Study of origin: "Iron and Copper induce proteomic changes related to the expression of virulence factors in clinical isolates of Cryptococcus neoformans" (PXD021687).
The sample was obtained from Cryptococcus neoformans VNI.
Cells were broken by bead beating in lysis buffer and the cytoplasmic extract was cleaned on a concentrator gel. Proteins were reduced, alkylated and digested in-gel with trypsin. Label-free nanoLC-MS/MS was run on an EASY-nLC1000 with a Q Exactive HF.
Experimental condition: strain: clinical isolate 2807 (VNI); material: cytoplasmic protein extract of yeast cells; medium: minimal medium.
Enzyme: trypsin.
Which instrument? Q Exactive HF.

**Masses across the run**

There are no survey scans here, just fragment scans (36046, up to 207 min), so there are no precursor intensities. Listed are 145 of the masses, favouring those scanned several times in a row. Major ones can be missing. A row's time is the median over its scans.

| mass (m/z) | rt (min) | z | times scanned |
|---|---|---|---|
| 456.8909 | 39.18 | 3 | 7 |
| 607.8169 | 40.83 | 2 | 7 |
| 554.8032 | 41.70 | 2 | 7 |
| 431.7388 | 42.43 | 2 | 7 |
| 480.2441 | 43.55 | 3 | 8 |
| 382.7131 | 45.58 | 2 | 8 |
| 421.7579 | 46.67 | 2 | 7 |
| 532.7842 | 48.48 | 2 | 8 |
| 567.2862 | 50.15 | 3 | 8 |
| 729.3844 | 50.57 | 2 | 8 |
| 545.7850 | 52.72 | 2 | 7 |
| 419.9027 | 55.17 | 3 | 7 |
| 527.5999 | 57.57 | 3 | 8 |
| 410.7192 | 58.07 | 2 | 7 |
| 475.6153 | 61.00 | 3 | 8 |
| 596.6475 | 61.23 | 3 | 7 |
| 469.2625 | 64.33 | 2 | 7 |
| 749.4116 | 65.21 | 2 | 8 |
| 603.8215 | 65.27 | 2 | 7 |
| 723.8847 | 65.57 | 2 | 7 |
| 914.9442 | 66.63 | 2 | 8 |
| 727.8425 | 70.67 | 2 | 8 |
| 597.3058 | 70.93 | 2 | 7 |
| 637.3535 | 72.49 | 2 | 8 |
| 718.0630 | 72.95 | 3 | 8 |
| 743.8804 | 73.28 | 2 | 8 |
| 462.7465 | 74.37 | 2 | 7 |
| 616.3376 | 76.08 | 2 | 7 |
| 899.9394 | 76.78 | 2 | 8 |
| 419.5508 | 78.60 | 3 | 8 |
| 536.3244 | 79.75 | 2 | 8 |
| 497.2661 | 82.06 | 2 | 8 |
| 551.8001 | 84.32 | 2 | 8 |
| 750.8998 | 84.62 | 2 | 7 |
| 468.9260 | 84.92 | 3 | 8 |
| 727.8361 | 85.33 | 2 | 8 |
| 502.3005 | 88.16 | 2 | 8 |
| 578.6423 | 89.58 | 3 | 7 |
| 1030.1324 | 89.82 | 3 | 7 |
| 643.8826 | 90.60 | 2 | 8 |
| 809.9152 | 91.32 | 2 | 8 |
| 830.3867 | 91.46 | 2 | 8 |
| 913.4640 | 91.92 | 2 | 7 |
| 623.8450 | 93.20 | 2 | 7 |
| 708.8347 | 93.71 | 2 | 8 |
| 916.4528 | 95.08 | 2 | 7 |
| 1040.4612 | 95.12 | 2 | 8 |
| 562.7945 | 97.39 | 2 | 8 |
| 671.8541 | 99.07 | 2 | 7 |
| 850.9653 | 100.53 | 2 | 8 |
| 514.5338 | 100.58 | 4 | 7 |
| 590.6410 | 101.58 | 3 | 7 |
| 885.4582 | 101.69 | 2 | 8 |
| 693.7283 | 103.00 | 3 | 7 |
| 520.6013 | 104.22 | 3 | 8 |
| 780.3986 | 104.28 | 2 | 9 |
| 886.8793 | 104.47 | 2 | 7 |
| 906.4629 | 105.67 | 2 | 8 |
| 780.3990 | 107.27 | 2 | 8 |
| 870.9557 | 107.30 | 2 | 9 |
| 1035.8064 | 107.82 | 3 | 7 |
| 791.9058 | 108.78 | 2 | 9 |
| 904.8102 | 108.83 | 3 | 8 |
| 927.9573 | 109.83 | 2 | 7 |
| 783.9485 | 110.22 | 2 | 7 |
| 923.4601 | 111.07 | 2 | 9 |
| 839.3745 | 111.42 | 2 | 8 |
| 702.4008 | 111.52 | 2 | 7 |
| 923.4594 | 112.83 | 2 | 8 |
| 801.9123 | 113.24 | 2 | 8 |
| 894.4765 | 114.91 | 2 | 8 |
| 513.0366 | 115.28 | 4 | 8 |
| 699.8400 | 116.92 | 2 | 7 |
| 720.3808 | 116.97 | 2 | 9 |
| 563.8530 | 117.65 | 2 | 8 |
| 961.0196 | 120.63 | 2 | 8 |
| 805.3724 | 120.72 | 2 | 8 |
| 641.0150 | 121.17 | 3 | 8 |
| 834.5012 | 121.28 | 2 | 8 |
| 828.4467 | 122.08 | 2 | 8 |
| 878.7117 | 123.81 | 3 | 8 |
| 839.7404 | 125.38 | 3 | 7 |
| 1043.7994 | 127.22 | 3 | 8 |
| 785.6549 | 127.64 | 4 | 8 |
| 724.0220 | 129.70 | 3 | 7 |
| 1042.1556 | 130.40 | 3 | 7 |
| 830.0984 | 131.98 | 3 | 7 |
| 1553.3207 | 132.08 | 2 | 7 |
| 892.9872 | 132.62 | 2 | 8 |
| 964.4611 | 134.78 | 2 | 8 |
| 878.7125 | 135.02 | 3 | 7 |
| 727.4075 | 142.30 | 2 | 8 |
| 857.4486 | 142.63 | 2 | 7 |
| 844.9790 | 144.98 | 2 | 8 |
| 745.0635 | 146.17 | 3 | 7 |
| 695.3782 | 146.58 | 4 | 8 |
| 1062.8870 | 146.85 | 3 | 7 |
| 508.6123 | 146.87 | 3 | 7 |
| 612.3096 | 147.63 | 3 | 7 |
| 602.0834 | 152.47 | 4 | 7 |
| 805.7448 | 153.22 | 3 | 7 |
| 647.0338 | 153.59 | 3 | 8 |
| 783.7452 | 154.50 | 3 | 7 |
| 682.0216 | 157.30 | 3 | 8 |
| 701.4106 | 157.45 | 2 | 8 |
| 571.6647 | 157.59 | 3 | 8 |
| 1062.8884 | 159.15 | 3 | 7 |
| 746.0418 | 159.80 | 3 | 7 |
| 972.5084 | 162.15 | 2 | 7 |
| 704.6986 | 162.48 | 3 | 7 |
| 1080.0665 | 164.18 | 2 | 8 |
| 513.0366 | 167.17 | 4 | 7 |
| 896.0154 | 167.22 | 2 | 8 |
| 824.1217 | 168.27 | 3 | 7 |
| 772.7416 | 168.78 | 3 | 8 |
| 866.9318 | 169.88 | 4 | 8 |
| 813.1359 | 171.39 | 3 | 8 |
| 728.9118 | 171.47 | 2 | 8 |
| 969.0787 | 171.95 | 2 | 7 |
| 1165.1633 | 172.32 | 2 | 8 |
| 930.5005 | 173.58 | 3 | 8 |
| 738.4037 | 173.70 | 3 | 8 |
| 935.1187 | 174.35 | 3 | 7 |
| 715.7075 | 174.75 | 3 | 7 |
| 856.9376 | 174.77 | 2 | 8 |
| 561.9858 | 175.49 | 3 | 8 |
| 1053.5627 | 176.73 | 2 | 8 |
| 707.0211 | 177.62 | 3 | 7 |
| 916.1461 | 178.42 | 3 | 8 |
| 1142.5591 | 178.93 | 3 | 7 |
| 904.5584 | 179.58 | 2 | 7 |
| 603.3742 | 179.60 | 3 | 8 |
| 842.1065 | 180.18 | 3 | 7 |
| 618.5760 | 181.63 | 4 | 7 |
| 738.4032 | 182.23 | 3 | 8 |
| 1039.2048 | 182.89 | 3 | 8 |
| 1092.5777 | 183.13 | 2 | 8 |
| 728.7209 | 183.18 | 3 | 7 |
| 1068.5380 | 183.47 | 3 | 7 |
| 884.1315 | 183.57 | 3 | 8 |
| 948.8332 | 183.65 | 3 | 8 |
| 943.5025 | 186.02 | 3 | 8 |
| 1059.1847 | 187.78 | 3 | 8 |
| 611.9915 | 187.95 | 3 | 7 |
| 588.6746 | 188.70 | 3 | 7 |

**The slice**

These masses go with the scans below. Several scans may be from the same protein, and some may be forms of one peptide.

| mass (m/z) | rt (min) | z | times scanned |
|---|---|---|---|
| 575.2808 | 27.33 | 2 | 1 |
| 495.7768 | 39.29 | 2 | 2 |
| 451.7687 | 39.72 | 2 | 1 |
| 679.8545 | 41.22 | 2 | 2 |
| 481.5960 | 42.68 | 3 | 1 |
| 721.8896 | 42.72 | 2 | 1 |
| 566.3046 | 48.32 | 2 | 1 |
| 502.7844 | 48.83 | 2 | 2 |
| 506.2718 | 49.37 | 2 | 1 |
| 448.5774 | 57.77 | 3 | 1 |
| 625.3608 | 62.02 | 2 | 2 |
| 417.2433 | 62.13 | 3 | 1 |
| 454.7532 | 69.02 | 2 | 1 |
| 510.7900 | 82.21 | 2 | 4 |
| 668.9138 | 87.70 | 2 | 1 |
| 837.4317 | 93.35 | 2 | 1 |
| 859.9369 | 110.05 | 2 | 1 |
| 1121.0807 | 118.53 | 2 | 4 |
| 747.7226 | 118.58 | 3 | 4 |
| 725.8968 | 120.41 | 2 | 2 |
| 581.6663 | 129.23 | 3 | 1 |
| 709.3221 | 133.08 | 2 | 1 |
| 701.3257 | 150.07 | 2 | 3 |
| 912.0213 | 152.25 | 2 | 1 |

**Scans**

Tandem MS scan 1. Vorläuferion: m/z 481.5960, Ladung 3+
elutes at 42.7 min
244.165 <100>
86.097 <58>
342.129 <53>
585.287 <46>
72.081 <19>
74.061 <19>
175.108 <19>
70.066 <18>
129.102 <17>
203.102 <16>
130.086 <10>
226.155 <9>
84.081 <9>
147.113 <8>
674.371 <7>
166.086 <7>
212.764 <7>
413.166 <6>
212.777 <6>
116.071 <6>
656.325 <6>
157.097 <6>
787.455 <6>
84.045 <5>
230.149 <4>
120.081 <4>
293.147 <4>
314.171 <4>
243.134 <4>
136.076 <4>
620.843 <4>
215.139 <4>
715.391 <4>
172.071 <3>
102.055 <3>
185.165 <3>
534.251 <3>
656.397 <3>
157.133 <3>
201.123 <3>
Fragment matches:
* 70.07 = immonium P
* 74.06 = y1 2+
* 84.05 = immonium E-H2O
* 84.08 = immonium K-NH3
* 86.10 = immonium L/I
* 102.06 = immonium E
* 129.10 = y1-H2O
* 130.09 = y1-NH3
* 147.11 = y1
* 175.11 = a2
* 203.10 = b2
* 215.14 = internal LE-CO
* 226.16 = y2-H2O
* 230.15 = internal TK
* 243.13 = internal LE
* 244.17 = y2
* 293.15 = y5 2+
* 314.17 = internal ELA
* 342.13 = internal PED
* 413.17 = internal APED
* 585.29 = y5
* 620.84 = y11 2+
* 656.33 = y6
* 674.37 = b6
* 787.46 = b7
Best match: TTTKLELAPEDPK (99%)

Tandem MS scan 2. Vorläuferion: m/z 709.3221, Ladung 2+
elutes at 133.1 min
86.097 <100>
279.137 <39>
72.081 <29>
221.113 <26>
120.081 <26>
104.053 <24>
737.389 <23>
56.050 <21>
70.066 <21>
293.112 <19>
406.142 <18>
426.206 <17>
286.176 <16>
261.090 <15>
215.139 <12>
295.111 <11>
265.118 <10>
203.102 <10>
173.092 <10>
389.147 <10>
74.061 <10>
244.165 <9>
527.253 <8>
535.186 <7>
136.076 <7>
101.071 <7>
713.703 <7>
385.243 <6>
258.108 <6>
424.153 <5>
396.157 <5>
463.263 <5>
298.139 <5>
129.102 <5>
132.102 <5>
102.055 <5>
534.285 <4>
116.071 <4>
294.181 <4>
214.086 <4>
Fragment matches:
* 70.07 = immonium P
* 74.06 = immonium T
* 86.10 = immonium L/I
* 101.07 = immonium Q
* 102.06 = a1
* 104.05 = immonium M
* 120.08 = immonium F
* 132.10 = y1
* 136.08 = immonium Y
* 215.14 = y2-CH4SO
* 258.11 = internal EQ
* 261.09 = internal ME
* 265.12 = a2
* 279.14 = y2
* 293.11 = b2
* 295.11 = internal YM
* 389.15 = internal MEQ
* 396.16 = a3
* 406.14 = b3-H2O
* 424.15 = b3
* 426.21 = y3
* 527.25 = y4
* 535.19 = b4-H2O
* 737.39 = y6
Best match: EYMEQPLTFM[Oxidation]L (99%)

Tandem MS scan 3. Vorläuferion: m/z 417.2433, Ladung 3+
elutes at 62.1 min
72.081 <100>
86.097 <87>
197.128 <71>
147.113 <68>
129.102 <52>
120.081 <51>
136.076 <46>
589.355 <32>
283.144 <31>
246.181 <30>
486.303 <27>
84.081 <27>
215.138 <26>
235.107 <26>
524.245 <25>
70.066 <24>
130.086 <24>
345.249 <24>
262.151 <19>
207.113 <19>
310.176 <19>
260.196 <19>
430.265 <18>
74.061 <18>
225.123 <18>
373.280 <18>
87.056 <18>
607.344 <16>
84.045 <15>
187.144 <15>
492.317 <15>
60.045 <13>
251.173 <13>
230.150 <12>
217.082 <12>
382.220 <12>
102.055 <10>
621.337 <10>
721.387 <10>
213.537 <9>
Fragment matches:
* 60.05 = immonium S
* 72.08 = immonium V
* 74.06 = y1 2+
* 84.08 = immonium K-NH3
* 86.10 = immonium L/I
* 87.06 = immonium N
* 120.08 = immonium F
* 129.10 = y1-H2O
* 130.09 = y1-NH3
* 147.11 = y1
* 230.15 = b2
* 246.18 = y2
* 345.25 = y3
* 430.27 = b4
* 492.32 = y4
* 607.34 = y5
* 721.39 = y6
Best match: TKLSVNDFVVK (99%)

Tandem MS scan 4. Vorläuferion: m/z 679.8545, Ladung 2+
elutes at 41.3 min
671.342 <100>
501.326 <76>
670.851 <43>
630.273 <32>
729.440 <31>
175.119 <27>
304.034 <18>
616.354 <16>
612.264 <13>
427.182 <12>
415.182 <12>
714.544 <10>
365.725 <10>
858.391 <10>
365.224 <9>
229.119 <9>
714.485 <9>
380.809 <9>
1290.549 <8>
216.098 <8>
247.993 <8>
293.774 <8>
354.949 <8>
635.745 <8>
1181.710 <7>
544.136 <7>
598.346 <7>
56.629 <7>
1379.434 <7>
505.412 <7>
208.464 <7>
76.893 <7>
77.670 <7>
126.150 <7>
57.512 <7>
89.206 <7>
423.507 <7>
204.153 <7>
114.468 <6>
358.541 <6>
Fragment matches: none
Best match: unidentified

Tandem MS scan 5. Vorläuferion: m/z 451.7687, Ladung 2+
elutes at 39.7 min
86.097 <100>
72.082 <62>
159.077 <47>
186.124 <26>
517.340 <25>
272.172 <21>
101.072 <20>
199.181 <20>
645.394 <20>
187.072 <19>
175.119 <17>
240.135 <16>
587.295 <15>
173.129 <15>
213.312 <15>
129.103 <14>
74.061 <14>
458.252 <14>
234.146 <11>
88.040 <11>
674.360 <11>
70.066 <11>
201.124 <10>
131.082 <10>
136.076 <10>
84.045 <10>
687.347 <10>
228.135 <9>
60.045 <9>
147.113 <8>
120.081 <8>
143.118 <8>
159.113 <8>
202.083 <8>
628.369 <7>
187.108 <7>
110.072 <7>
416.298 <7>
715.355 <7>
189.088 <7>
Fragment matches:
* 60.05 = immonium S
* 72.08 = immonium V
* 84.05 = immonium Q-NH3
* 86.10 = immonium L/I
* 101.07 = immonium Q
* 129.10 = y1-H2O
* 131.08 = a2
* 147.11 = y1
* 159.08 = b2
* 159.11 = internal SV-CO
* 187.11 = internal SV
* 228.14 = internal VQ
* 234.15 = y2
* 240.14 = b3-H2O
* 517.34 = y5
* 628.37 = y6-NH3
* 645.39 = y6
Best match: ASVQALVSK (99%)

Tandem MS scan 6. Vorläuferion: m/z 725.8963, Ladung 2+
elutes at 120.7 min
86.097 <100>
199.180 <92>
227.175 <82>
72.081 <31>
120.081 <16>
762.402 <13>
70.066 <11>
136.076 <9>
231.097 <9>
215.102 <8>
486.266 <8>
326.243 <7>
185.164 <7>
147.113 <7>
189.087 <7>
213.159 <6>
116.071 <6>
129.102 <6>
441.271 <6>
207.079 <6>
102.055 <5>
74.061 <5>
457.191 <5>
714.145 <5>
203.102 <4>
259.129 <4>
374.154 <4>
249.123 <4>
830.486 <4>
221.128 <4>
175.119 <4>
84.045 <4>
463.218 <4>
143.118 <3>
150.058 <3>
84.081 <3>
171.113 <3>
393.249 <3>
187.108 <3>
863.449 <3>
Fragment matches: none
Best match: no confident match

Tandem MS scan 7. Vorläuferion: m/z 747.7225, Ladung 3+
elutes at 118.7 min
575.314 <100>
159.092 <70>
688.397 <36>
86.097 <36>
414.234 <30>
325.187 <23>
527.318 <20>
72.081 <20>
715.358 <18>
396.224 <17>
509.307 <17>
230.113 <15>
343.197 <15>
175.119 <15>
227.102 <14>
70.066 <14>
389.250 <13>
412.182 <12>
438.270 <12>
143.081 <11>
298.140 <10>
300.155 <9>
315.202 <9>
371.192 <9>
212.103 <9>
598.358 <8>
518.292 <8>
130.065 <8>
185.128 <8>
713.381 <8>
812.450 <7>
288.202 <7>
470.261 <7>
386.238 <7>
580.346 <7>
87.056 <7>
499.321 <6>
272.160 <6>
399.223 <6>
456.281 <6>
Fragment matches:
* 70.07 = immonium P
* 72.08 = immonium V
* 86.10 = immonium L/I
* 87.06 = immonium N
* 143.08 = b2
* 159.09 = immonium W
* 175.12 = y1
* 185.13 = internal LA
* 212.10 = b3-H2O
* 227.10 = internal PE
* 230.11 = b3
* 272.16 = internal ASL
* 288.20 = y2
* 298.14 = internal PEA
* 300.16 = internal LAD
* 315.20 = a4
* 325.19 = b4-H2O
* 343.20 = b4
* 371.19 = internal ALAD
* 386.24 = a5
* 389.25 = y3
* 396.22 = b5-H2O
* 399.22 = internal LADV
* 412.18 = internal PEAN
* 414.23 = b5
* 499.32 = a6
* 509.31 = b6-H2O
* 518.29 = y4
* 527.32 = b6
* 575.31 = y5
* 580.35 = b7-H2O
* 598.36 = b7
* 688.40 = y6
* 713.38 = b8
* 715.36 = y13 2+
* 812.45 = b9
Best match: AASLALADVPEANSGWLGETIR (99%)

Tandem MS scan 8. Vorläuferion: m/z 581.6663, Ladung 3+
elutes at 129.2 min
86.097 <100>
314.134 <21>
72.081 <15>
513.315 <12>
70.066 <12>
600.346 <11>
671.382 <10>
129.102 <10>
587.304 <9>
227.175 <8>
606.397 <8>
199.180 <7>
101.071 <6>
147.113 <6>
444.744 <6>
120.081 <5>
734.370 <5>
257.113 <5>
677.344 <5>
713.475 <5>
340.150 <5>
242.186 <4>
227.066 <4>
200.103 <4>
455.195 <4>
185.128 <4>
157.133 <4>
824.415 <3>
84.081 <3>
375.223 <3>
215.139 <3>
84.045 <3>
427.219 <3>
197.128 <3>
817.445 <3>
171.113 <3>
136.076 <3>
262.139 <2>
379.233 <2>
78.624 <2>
Fragment matches:
* 70.07 = immonium P
* 72.08 = immonium V
* 84.05 = immonium Q-NH3
* 84.08 = immonium K-NH3
* 86.10 = immonium L/I
* 101.07 = immonium Q
* 120.08 = immonium F
* 129.10 = y1-H2O
* 147.11 = y1
* 157.13 = internal AI-CO
* 185.13 = internal AI
* 197.13 = internal VP
* 200.10 = internal AQ
* 215.14 = internal TL
* 242.19 = b2
* 262.14 = y2
* 375.22 = y3
* 379.23 = internal PPAI
* 606.40 = b6
* 677.34 = y6
* 824.42 = y7
Best match: LKVPPAIAQFSNTLDK via the M+1 peak (85%)

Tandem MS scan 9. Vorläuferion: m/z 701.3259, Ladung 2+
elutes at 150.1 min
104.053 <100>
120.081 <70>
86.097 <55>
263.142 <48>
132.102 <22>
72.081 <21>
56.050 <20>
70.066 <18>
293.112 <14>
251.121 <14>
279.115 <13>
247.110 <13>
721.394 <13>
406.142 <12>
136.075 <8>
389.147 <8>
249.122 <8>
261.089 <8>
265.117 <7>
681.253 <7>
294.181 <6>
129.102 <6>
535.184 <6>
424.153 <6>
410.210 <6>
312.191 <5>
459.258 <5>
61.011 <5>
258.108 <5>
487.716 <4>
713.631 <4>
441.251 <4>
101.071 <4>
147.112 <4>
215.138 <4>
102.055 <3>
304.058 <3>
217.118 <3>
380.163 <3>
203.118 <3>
Relative to scan 2, the neutral mass is about 15.99 Da lighter. Shared peaks include scan 2's b2, b3 and y1. Shifted by that mass: scan 2's y2 to 263.14, y3 to 410.21, y6 to 721.39.
Fragment matches:
* 70.07 = immonium P
* 86.10 = immonium L/I
* 101.07 = immonium Q
* 102.06 = a1
* 104.05 = immonium M
* 120.08 = immonium F
* 132.10 = y1
* 136.08 = immonium Y
* 215.14 = internal LT
* 249.12 = internal TF
* 251.12 = internal FM-CO
* 258.11 = internal EQ
* 261.09 = internal ME
* 263.14 = y2
* 265.12 = a2
* 279.12 = internal FM
* 293.11 = b2
* 294.18 = internal PLT-H2O
* 312.19 = internal PLT
* 380.16 = internal TFM
* 389.15 = internal MEQ
* 406.14 = b3-H2O
* 410.21 = y3
* 424.15 = b3
* 459.26 = internal PLTF
* 535.18 = b4-H2O
* 681.25 = b5
* 721.39 = y6
Best match: EYMEQPLTFML (99%)

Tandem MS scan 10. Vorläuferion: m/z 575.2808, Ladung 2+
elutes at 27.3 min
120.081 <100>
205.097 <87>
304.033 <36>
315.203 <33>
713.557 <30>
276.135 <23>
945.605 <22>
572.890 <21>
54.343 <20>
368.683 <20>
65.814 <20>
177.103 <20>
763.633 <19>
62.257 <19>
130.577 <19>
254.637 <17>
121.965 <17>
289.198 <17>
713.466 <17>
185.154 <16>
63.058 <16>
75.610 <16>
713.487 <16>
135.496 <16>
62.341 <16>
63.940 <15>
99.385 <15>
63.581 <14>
Fragment matches:
* 120.08 = immonium F
* 177.10 = a2
* 205.10 = b2
* 276.14 = b3
* 315.20 = y3
Best match: FGAGDAQTSPAK (90%)

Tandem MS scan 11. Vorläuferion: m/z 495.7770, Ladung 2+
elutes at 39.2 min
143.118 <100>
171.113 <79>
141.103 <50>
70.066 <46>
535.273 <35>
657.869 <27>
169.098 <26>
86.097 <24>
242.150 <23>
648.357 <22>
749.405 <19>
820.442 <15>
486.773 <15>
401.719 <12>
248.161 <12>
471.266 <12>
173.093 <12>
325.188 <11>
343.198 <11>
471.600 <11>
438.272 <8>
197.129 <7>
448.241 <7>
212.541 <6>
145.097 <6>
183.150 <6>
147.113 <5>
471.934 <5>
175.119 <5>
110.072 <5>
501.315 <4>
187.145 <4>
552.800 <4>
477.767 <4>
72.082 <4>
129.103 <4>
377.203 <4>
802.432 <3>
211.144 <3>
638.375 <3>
Fragment matches:
* 86.10 = immonium L/I
* 129.10 = y1-H2O
* 143.12 = a2
* 145.10 = internal AT-CO
* 147.11 = y1
* 171.11 = b2
* 173.09 = internal AT
* 242.15 = b3
* 248.16 = y2
* 325.19 = b4-H2O
* 343.20 = b4
* 377.20 = y3
* 401.72 = y8-H2O 2+
* 438.27 = b5-H2O
* 448.24 = y4
* 486.77 = prec-H2O 2+
* 535.27 = y5
* 648.36 = y6
* 749.41 = y7
* 802.43 = y8-H2O
* 820.44 = y8
Best match: GLATISAETK (99%)

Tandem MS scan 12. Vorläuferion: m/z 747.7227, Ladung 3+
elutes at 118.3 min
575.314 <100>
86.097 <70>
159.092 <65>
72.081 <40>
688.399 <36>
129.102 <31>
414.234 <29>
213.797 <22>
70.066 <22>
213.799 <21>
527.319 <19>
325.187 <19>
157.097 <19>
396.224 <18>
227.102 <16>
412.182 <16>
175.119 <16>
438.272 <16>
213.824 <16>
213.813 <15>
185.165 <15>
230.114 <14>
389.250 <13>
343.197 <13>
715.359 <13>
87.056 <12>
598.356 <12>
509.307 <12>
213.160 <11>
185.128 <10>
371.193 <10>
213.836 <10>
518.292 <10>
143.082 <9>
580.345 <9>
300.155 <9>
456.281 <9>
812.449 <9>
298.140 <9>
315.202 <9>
The same precursor as scan 7 and at about the same time. Recurring here: that scan's b7, b9, y1, y3, y4, y5, y6 and y13 2+.
Fragment matches:
* 70.07 = immonium P
* 72.08 = immonium V
* 86.10 = immonium L/I
* 87.06 = immonium N
* 143.08 = b2
* 159.09 = immonium W
* 175.12 = y1
* 185.13 = internal LA
* 227.10 = internal PE
* 230.11 = b3
* 298.14 = internal PEA
* 300.16 = internal LAD
* 315.20 = a4
* 325.19 = b4-H2O
* 343.20 = b4
* 371.19 = internal ALAD
* 389.25 = y3
* 396.22 = b5-H2O
* 412.18 = internal PEAN
* 414.23 = b5
* 509.31 = b6-H2O
* 518.29 = y4
* 527.32 = b6
* 575.31 = y5
* 580.35 = b7-H2O
* 598.36 = b7
* 688.40 = y6
* 715.36 = y13 2+
* 812.45 = b9
Best match: AASLALADVPEANSGWLGETIR (99%)

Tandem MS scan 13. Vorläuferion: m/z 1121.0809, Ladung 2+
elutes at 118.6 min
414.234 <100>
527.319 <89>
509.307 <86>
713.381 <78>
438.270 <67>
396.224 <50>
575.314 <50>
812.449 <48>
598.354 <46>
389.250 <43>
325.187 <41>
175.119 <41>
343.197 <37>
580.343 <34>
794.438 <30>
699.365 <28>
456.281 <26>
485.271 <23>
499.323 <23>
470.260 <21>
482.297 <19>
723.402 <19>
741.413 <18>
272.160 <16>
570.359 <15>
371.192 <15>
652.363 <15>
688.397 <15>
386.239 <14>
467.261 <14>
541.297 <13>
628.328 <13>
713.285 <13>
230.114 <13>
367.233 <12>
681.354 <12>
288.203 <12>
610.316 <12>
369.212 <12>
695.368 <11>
Same neutral mass as scan 12, in a different charge state and at about the same time. Shared peaks include scan 12's b5, b6, b7, b9, y1, y3, y5 and y6.
Fragment matches:
* 175.12 = y1
* 230.11 = b3
* 272.16 = internal ASL
* 288.20 = y2
* 325.19 = b4-H2O
* 343.20 = b4
* 371.19 = internal ALAD
* 386.24 = a5
* 389.25 = y3
* 396.22 = b5-H2O
* 414.23 = b5
* 499.32 = a6
* 509.31 = b6-H2O
* 527.32 = b6
* 570.36 = a7
* 575.31 = y5
* 580.34 = b7-H2O
* 598.35 = b7
* 688.40 = y6
* 695.37 = b8-H2O
* 713.38 = b8
* 794.44 = b9-H2O
* 812.45 = b9
Best match: AASLALADVPEANSGWLGETIR (99%)

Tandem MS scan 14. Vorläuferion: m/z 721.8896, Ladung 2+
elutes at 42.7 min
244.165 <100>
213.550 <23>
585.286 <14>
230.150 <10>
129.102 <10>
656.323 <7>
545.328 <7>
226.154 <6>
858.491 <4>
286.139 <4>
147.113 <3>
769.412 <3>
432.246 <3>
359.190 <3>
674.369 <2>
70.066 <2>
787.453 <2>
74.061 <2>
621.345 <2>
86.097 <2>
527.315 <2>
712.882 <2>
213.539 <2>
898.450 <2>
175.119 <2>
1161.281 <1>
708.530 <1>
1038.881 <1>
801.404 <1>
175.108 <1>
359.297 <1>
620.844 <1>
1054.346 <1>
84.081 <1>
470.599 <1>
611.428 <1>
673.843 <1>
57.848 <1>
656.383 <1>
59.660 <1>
Same neutral mass as scan 1, in a different charge state and at about the same time. The peaks in common include that scan's b6, b7, y1, y2, y5, y6 and y11 2+.
Fragment matches:
* 70.07 = immonium P
* 74.06 = a1
* 84.08 = immonium K-NH3
* 86.10 = immonium L/I
* 129.10 = y1-H2O
* 147.11 = y1
* 175.11 = a2
* 226.15 = y2-H2O
* 230.15 = internal TK
* 244.17 = y2
* 286.14 = b3-H2O
* 359.19 = y3
* 432.25 = b4
* 527.32 = b5-H2O
* 545.33 = b5
* 585.29 = y5
* 620.84 = y11 2+
* 621.35 = y11 2+ 13C
* 656.32 = y6
* 674.37 = b6
* 712.88 = prec-H2O 2+
* 769.41 = y7
* 787.45 = b7
* 858.49 = b8
* 898.45 = y8
Best match: TTTKLELAPEDPK (99%)

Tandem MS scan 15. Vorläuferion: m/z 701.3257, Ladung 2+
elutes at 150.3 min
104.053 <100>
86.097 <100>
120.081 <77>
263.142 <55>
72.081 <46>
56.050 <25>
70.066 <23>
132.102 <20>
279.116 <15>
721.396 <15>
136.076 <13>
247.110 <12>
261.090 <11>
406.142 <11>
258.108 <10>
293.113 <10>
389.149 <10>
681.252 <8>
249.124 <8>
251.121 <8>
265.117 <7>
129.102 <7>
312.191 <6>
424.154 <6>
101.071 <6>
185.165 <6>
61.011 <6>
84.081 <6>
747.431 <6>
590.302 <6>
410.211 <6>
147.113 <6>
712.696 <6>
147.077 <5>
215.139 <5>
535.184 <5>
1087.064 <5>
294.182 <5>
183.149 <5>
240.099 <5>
Same precursor as scan 9 and at about the same time. Recurring here: scan 9's b2, b3, b5, y1, y2, y3 and y6.
Fragment matches:
* 70.07 = immonium P
* 86.10 = immonium L/I
* 101.07 = immonium Q
* 104.05 = immonium M
* 120.08 = immonium F
* 132.10 = y1
* 136.08 = immonium Y
* 215.14 = internal LT
* 240.10 = internal EQ-H2O
* 249.12 = internal TF
* 251.12 = internal FM-CO
* 258.11 = internal EQ
* 261.09 = internal ME
* 263.14 = y2
* 265.12 = a2
* 279.12 = internal FM
* 293.11 = b2
* 294.18 = internal PLT-H2O
* 312.19 = internal PLT
* 389.15 = internal MEQ
* 406.14 = b3-H2O
* 410.21 = y3
* 424.15 = b3
* 535.18 = b4-H2O
* 590.30 = internal PLTFM
* 681.25 = b5
* 721.40 = y6
Best match: EYMEQPLTFML (99%)

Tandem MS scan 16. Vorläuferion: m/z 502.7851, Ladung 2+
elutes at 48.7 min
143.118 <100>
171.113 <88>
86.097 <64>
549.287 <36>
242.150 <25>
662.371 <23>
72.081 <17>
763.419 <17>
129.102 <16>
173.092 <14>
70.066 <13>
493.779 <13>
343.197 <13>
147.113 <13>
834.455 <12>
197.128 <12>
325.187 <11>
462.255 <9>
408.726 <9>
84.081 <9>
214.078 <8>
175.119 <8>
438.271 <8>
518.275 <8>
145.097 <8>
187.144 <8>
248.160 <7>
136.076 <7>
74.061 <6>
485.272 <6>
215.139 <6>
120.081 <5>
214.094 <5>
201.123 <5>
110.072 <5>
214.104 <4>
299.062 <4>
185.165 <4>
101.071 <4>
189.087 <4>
Compared with scan 11, this peptide measures about 14.02 Da heavier. Shared peaks include scan 11's b2, b3, b4, y1 and y2. Moved by the same mass: that scan's y4 to 462.26, y5 to 549.29, y6 to 662.37, y7 to 763.42, y8 to 834.46.
Fragment matches:
* 74.06 = immonium T
* 84.08 = immonium K-NH3
* 86.10 = immonium L/I
* 129.10 = y1-H2O
* 143.12 = a2
* 145.10 = internal AT-CO
* 147.11 = y1
* 171.11 = b2
* 173.09 = internal AT
* 187.14 = internal TI-CO
* 197.13 = internal TI-H2O
* 201.12 = internal IS
* 215.14 = internal TI
* 242.15 = b3
* 248.16 = y2
* 325.19 = b4-H2O
* 343.20 = b4
* 408.73 = y8-H2O 2+
* 438.27 = b5-H2O
* 462.26 = y4
* 493.78 = prec-H2O 2+
* 549.29 = y5
* 662.37 = y6
* 763.42 = y7
* 834.46 = y8
Best match: GLATISAE[Methyl]TK (90%)

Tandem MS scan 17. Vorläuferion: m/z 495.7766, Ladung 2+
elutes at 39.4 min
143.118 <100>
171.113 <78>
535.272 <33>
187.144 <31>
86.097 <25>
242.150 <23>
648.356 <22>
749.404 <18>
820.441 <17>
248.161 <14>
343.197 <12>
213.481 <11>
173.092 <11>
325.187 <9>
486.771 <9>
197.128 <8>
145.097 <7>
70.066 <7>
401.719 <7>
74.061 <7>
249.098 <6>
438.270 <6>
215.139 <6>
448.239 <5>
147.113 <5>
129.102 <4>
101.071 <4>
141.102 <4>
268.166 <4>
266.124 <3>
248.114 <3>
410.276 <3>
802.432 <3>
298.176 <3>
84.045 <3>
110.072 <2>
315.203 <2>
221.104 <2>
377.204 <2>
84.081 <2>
The same precursor as scan 11 and at about the same time. Shared peaks include scan 11's y1, y2, y3, y4, y5, y6, y7 and y8.
Fragment matches:
* 74.06 = immonium T
* 84.05 = immonium E-H2O
* 84.08 = immonium K-NH3
* 86.10 = immonium L/I
* 129.10 = y1-H2O
* 143.12 = a2
* 145.10 = internal AT-CO
* 147.11 = y1
* 171.11 = b2
* 173.09 = internal AT
* 187.14 = internal TI-CO
* 197.13 = internal TI-H2O
* 215.14 = internal TI
* 242.15 = b3
* 248.16 = y2
* 315.20 = a4
* 325.19 = b4-H2O
* 343.20 = b4
* 377.20 = y3
* 401.72 = y8-H2O 2+
* 438.27 = b5-H2O
* 448.24 = y4
* 486.77 = prec-H2O 2+
* 535.27 = y5
* 648.36 = y6
* 749.40 = y7
* 802.43 = y8-H2O
* 820.44 = y8
Best match: GLATISAETK (99%)

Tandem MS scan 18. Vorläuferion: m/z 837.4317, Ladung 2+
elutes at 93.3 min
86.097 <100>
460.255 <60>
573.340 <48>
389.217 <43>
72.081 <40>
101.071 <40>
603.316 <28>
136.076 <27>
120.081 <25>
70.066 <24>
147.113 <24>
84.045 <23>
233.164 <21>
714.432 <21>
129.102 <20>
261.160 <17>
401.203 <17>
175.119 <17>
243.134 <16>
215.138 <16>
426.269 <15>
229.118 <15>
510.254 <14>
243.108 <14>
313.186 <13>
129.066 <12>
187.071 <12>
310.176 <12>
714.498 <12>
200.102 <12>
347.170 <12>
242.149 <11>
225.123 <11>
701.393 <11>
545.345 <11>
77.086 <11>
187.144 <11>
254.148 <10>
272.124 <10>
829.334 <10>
Fragment matches:
* 70.07 = immonium P
* 84.05 = immonium Q-NH3
* 86.10 = immonium L/I
* 101.07 = immonium Q
* 120.08 = immonium F
* 129.10 = y1-H2O
* 147.11 = y1
* 200.10 = internal QA
* 229.12 = internal DI
* 233.16 = a2
* 242.15 = internal LQ
* 261.16 = b2
* 313.19 = internal QAL
* 347.17 = internal FQA
* 389.22 = b3
* 460.26 = b4
* 545.35 = a5
* 573.34 = b5
* 603.32 = y5
* 701.39 = b6
Best match: LFQALQPGTDPDIMK (99%)

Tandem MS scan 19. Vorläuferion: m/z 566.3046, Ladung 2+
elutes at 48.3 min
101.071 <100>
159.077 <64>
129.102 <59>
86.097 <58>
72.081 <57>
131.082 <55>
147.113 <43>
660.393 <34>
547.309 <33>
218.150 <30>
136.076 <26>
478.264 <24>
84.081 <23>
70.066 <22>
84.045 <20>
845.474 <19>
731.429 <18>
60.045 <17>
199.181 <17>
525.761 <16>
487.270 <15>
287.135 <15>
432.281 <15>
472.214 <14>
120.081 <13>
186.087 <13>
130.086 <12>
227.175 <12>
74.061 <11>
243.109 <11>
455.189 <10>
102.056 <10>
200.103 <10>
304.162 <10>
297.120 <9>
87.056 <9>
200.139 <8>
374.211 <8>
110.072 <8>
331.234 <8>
Fragment matches:
* 60.05 = a1
* 74.06 = immonium T
* 84.05 = immonium Q-NH3
* 84.08 = immonium K-NH3
* 86.10 = immonium L/I
* 87.06 = immonium N
* 101.07 = immonium Q
* 129.10 = y1-H2O
* 130.09 = y1-NH3
* 131.08 = a2
* 147.11 = y1
* 159.08 = b2
* 186.09 = internal NA
* 200.10 = internal AQ
* 200.14 = y2-H2O
* 218.15 = y2
* 243.11 = internal QN
* 287.14 = b3
* 331.23 = y3
* 432.28 = y4
* 455.19 = b5-NH3
* 472.21 = b5
* 478.26 = y9-H2O 2+
* 487.27 = y9 2+
* 547.31 = y5
* 660.39 = y6
* 731.43 = y7
* 845.47 = y8
Best match: SAQNALDTIAK (99%)

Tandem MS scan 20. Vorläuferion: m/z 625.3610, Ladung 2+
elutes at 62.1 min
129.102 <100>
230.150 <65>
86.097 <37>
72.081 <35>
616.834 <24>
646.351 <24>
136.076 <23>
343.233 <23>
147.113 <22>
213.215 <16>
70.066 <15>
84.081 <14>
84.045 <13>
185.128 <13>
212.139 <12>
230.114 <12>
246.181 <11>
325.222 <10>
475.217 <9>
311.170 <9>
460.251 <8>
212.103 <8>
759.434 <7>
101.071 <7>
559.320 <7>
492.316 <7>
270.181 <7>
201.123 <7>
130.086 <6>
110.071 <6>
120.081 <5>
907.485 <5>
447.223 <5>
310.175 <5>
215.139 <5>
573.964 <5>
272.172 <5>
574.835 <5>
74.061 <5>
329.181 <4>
The same neutral mass as scan 3, at another charge and at about the same time. Recurring here: that scan's b2, y1, y2 and y4.
Fragment matches:
* 72.08 = immonium V
* 74.06 = a1
* 84.08 = immonium K-NH3
* 86.10 = immonium L/I
* 120.08 = immonium F
* 129.10 = y1-H2O
* 130.09 = y1-NH3
* 147.11 = y1
* 201.12 = internal LS
* 212.14 = b2-H2O
* 230.15 = b2
* 246.18 = y2
* 325.22 = b3-H2O
* 343.23 = b3
* 492.32 = y4
* 574.84 = y10 2+
* 907.49 = y8
Best match: TKLSVNDFVVK (99%)
Likely interfering peptide: QTVYLSVSTPR, 2+, precursor 625.84. Ions: b2 230.11, y2 272.17, b3 329.18, y4 460.25, y5 559.32, y6 646.35, y7 759.43

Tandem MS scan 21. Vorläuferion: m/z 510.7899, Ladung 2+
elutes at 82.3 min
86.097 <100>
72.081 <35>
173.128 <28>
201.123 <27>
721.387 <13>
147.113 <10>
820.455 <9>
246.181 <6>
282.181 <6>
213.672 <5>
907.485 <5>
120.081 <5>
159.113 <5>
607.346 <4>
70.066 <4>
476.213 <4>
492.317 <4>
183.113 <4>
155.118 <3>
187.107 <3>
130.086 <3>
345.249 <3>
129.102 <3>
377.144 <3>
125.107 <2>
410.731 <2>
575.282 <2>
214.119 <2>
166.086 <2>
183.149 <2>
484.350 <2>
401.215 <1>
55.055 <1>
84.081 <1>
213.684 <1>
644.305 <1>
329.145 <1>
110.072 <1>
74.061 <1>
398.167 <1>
Compared with scan 20, the neutral mass is about 229.14 Da lighter. Shared peaks include that scan's y1, y2, y4 and y8.
Fragment matches:
* 72.08 = immonium V
* 84.08 = immonium K-NH3
* 86.10 = immonium L/I
* 120.08 = immonium F
* 129.10 = y1-H2O
* 130.09 = y1-NH3
* 147.11 = y1
* 159.11 = internal SV-CO
* 173.13 = a2
* 183.11 = b2-H2O
* 187.11 = internal SV
* 201.12 = b2
* 214.12 = internal VN
* 246.18 = y2
* 282.18 = b3-H2O
* 329.15 = internal VND
* 345.25 = y3
* 377.14 = internal NDF
* 410.73 = y7 2+
* 476.21 = internal VNDF
* 492.32 = y4
* 607.35 = y5
* 721.39 = y6
* 820.46 = y7
* 907.49 = y8
Best match: LSVNDFVVK (99%)

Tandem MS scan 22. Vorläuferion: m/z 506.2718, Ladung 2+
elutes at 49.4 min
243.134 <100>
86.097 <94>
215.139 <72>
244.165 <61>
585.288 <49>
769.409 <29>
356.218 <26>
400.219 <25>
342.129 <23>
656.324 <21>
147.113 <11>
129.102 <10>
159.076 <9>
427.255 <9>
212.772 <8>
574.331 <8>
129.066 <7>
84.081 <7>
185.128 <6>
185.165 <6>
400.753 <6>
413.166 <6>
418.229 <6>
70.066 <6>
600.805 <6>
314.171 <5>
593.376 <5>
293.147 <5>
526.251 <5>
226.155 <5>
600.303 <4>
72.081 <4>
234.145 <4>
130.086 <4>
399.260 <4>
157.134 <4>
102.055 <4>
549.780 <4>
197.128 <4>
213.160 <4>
Against scan 14, the neutral mass is about 431.24 Da lighter. Shared peaks include scan 14's y1, y2, y5, y6 and y7. Shifted by that mass: scan 14's b6 to 243.13 (b2 here), b7 to 356.22 (b3 here), b8 to 427.26 (b4 here).
Fragment matches:
* 70.07 = immonium P
* 84.08 = immonium K-NH3
* 86.10 = immonium L/I
* 102.06 = immonium E
* 129.10 = y1-H2O
* 130.09 = y1-NH3
* 147.11 = y1
* 157.13 = internal LA-CO
* 185.13 = internal LA
* 215.14 = a2
* 226.16 = y2-H2O
* 243.13 = b2
* 244.17 = y2
* 293.15 = y5 2+
* 314.17 = internal ELA
* 342.13 = internal PED
* 356.22 = b3
* 399.26 = a4
* 413.17 = internal APED
* 427.26 = b4
* 585.29 = y5
* 656.32 = y6
* 769.41 = y7
Best match: LELAPEDPK (99%)

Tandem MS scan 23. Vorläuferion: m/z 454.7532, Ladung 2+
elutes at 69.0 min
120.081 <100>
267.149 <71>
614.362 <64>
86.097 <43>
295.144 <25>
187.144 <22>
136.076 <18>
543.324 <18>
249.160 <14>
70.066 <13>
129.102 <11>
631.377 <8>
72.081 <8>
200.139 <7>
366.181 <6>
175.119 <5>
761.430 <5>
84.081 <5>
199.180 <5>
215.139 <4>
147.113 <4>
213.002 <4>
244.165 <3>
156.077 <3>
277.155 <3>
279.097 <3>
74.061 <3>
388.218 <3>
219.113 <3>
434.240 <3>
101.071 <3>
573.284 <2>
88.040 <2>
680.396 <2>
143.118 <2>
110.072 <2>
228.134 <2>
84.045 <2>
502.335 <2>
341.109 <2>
Fragment matches:
* 70.07 = immonium P
* 86.10 = immonium L/I
* 120.08 = immonium F
* 175.12 = y1
* 219.11 = internal FA
* 267.15 = a2
* 295.14 = b2
* 366.18 = b3
* 543.32 = y5
* 614.36 = y6
* 761.43 = y7
Best match: FFASPLAR (98%)

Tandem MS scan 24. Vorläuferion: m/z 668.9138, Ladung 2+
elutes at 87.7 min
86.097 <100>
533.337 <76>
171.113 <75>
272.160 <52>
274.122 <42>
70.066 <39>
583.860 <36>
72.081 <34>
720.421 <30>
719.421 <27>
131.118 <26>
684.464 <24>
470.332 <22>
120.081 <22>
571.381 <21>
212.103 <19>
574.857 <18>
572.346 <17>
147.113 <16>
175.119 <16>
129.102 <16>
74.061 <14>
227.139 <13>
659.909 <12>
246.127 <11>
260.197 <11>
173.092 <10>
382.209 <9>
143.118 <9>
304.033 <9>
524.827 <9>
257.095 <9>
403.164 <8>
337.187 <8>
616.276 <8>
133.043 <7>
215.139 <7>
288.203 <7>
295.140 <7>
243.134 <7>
Fragment matches:
* 70.07 = immonium P
* 72.08 = immonium V
* 74.06 = immonium T
* 86.10 = immonium L/I
* 129.10 = y1-H2O
* 143.12 = a2
* 147.11 = y1
* 171.11 = b2
* 173.09 = internal AT
* 212.10 = internal PN
* 215.14 = internal IT
* 260.20 = y2
* 272.16 = b3
* 382.21 = internal PNGL
* 470.33 = y4
* 524.83 = y10-NH3 2+
* 533.34 = y10 2+
* 571.38 = y5
* 574.86 = y11-H2O 2+
* 583.86 = y11 2+
* 659.91 = prec-H2O 2+
* 684.46 = y6
Best match: VATPNGLITPIIK (99%)

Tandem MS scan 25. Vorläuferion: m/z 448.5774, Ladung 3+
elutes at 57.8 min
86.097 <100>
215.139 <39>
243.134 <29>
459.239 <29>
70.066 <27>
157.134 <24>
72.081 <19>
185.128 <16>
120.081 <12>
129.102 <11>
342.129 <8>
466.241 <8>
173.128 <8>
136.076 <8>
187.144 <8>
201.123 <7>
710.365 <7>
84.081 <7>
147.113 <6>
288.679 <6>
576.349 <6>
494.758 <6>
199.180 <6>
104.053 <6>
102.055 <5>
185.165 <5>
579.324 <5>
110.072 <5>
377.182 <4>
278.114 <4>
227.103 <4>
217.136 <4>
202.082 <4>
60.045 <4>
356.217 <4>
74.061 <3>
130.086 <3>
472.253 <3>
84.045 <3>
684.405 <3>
Against scan 22, the neutral mass is about 332.18 Da heavier. The peaks in common include scan 22's b2, b3 and y1. Shifted by that mass, divided by the ion's charge: that scan's y2 to 576.35 (y5 here), y5 2+ to 459.24 (y8 2+ here).
Fragment matches:
* 70.07 = immonium P
* 74.06 = y1 2+
* 84.05 = immonium E-H2O
* 84.08 = immonium K-NH3
* 86.10 = immonium L/I
* 102.06 = immonium E
* 120.08 = immonium F
* 129.10 = y1-H2O
* 130.09 = y1-NH3
* 147.11 = y1
* 157.13 = internal LA-CO
* 185.13 = internal LA
* 215.14 = a2
* 227.10 = internal PE
* 243.13 = b2
* 288.68 = y5 2+
* 342.13 = internal PED
* 356.22 = b3
* 459.24 = y8 2+
* 494.76 = y9 2+
* 576.35 = y5
Best match: LELAPEDPKGFK (90%)

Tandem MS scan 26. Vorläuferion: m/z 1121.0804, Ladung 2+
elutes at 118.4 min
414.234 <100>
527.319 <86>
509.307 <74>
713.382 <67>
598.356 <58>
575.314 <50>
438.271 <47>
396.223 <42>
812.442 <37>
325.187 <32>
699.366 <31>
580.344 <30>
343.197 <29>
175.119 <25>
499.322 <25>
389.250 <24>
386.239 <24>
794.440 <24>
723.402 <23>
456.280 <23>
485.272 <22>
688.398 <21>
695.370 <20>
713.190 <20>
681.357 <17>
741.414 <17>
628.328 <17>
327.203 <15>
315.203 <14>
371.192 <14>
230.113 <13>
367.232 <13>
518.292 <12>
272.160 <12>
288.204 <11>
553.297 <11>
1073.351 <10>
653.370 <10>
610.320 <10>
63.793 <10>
Same neutral mass as scan 12, at another charge and at about the same time. Recurring here: scan 12's b6, b7, b9, y1, y3, y4, y5 and y6.
Fragment matches:
* 175.12 = y1
* 230.11 = b3
* 272.16 = internal ASL
* 288.20 = y2
* 315.20 = a4
* 325.19 = b4-H2O
* 343.20 = b4
* 371.19 = internal ALAD
* 386.24 = a5
* 389.25 = y3
* 396.22 = b5-H2O
* 414.23 = b5
* 499.32 = a6
* 509.31 = b6-H2O
* 518.29 = y4
* 527.32 = b6
* 575.31 = y5
* 580.34 = b7-H2O
* 598.36 = b7
* 688.40 = y6
* 695.37 = b8-H2O
* 713.38 = b8
* 794.44 = b9-H2O
* 812.44 = b9
Best match: AASLALADVPEANSGWLGETIR (99%)

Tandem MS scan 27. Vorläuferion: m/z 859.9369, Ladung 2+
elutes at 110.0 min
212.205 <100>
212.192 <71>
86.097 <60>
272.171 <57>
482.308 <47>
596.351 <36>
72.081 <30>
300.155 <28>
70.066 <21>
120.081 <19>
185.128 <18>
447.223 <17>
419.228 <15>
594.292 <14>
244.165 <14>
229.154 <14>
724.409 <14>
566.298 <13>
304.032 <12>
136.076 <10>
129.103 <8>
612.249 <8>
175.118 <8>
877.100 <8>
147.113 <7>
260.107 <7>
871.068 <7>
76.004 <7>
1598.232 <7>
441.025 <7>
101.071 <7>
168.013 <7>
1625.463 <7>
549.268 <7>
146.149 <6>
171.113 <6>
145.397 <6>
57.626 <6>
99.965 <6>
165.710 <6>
Fragment matches:
* 70.07 = immonium P
* 72.08 = immonium V
* 86.10 = immonium L/I
* 101.07 = immonium Q
* 120.08 = immonium F
* 175.12 = y1
* 185.13 = b2
* 272.17 = y2
* 300.16 = b3
* 419.23 = a4
* 447.22 = b4
* 482.31 = y4
* 566.30 = a5
* 594.29 = b5
* 596.35 = y5
* 724.41 = y6
Best match: LADFFMGNVQNPLPR (99%)

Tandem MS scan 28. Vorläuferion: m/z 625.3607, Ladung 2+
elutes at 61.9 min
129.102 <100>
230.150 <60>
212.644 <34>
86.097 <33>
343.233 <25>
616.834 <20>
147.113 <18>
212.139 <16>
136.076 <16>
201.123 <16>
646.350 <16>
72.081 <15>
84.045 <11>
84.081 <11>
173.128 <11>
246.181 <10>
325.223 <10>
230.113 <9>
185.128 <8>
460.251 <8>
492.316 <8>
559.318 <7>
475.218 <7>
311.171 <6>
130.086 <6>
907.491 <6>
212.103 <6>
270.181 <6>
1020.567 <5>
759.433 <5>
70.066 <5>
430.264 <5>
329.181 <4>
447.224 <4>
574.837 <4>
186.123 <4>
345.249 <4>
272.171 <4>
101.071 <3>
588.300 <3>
The same precursor as scan 20 and at about the same time. The peaks in common include that scan's b2, b3, y1, y2, y4, y8 and y10 2+.
Fragment matches:
* 72.08 = immonium V
* 84.08 = immonium K-NH3
* 86.10 = immonium L/I
* 129.10 = y1-H2O
* 130.09 = y1-NH3
* 147.11 = y1
* 173.13 = internal LS-CO
* 201.12 = internal LS
* 212.14 = b2-H2O
* 230.15 = b2
* 246.18 = y2
* 325.22 = b3-H2O
* 343.23 = b3
* 345.25 = y3
* 430.26 = b4
* 492.32 = y4
* 574.84 = y10 2+
* 907.49 = y8
* 1020.57 = y9
Best match: TKLSVNDFVVK (99%)
Likely interfering peptide: QTVYLSVSTPR, 2+, precursor 625.84. Ions: b2 230.11, y2 272.17, b3 329.18, y4 460.25, y5 559.32, y6 646.35, y7 759.43

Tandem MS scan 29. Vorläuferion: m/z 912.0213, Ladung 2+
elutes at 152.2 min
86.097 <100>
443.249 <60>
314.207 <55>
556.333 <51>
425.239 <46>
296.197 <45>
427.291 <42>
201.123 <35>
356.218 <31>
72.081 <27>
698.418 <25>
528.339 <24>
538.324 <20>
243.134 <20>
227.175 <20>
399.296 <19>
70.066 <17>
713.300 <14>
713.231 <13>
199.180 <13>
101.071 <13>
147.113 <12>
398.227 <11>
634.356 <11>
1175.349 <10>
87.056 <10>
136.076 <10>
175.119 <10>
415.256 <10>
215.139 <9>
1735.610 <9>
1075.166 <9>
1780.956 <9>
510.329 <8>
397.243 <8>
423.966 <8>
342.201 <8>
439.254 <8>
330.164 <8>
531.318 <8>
Fragment matches:
* 70.07 = immonium P
* 86.10 = immonium L/I
* 175.12 = y1
* 199.18 = internal LL-CO
* 201.12 = b2
* 215.14 = internal LE-CO
* 227.18 = internal LL
* 243.13 = internal LE
* 296.20 = b3-H2O
* 314.21 = b3
* 342.20 = internal DLI
* 356.22 = internal LLE
* 399.30 = a4
* 427.29 = b4
* 439.25 = internal PDLI
* 443.25 = internal SLLE
* 528.34 = a5
* 538.32 = b5-H2O
* 556.33 = b5
* 634.36 = y11 2+
* 698.42 = y6
Best match: LSLLEPDLIMPAILER (90%)

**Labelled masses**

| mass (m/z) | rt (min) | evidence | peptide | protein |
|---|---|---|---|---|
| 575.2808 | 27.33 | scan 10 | FGAGDAQTSPAK | Acetyltransferase component of pyruvate dehydrogenase complex (J9VNN1) |
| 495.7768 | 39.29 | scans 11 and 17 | GLATISAETK | Acetyltransferase component of pyruvate dehydrogenase complex (J9VNN1) |
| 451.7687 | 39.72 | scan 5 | ASVQALVSK | Proteasome activator subunit 4 (J9VPV9) |
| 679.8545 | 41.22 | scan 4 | not assigned | - |
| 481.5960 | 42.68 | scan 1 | TTTKLELAPEDPK | Acetyltransferase component of pyruvate dehydrogenase complex (J9VNN1) |
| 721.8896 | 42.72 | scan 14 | TTTKLELAPEDPK | Acetyltransferase component of pyruvate dehydrogenase complex (J9VNN1) |
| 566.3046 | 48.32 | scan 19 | SAQNALDTIAK | Proteasome activator subunit 4 (J9VPV9) |
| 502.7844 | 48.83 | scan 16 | GLATISAE[Methyl]TK | Acetyltransferase component of pyruvate dehydrogenase complex (J9VNN1) |
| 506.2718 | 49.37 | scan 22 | LELAPEDPK | Acetyltransferase component of pyruvate dehydrogenase complex (J9VNN1) |
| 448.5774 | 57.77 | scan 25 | LELAPEDPKGFK | Acetyltransferase component of pyruvate dehydrogenase complex (J9VNN1) |
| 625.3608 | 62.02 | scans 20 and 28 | TKLSVNDFVVK | Acetyltransferase component of pyruvate dehydrogenase complex (J9VNN1) |
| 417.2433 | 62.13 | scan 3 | TKLSVNDFVVK | Acetyltransferase component of pyruvate dehydrogenase complex (J9VNN1) |
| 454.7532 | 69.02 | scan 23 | FFASPLAR | Acetyltransferase component of pyruvate dehydrogenase complex (J9VNN1) |
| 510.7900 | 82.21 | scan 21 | LSVNDFVVK | Acetyltransferase component of pyruvate dehydrogenase complex (J9VNN1) |
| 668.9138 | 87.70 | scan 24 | VATPNGLITPIIK | Acetyltransferase component of pyruvate dehydrogenase complex (J9VNN1) |
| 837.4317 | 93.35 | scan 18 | LFQALQPGTDPDIMK | Proteasome activator subunit 4 (J9VPV9) |
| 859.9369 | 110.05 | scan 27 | LADFFMGNVQNPLPR | Proteasome activator subunit 4 (J9VPV9) |
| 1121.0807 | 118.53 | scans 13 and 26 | AASLALADVPEANSGWLGETIR | Acetyltransferase component of pyruvate dehydrogenase complex (J9VNN1) |
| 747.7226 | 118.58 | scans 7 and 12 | AASLALADVPEANSGWLGETIR | Acetyltransferase component of pyruvate dehydrogenase complex (J9VNN1) |
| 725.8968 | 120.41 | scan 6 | not assigned | - |
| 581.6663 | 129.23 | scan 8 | LKVPPAIAQFSNTLDK via the M+1 peak | 60S ribosomal protein L8 (J9VX05) |
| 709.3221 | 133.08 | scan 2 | EYMEQPLTFM[Oxidation]L | Acetyltransferase component of pyruvate dehydrogenase complex (J9VNN1) |
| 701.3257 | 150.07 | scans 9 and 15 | EYMEQPLTFML | Acetyltransferase component of pyruvate dehydrogenase complex (J9VNN1) |
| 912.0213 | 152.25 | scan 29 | LSLLEPDLIMPAILER | Proteasome activator subunit 4 (J9VPV9) |

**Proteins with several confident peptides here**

- Scans 1, 2, 3, 7, 9, 10, 11, 12, 13, 14, 15, 16, 17, 20, 21, 22, 23, 24, 25, 26 and 28: 11 peptides of Acetyltransferase component of pyruvate dehydrogenase complex (CNAG_01120, J9VNN1). These scans cover residues 168-179, 192-199, 300-332, 343-355, 361-370, 421-436 and 466-476 of its 476 residues.
- Scans 5, 18, 19, 27 and 29: 5 peptides of Proteasome activator subunit 4 (CNAG_05977, J9VPV9). These scans cover residues 629-644, 1251-1261, 1274-1288, 1327-1335 and 1439-1453 of its 2107 residues.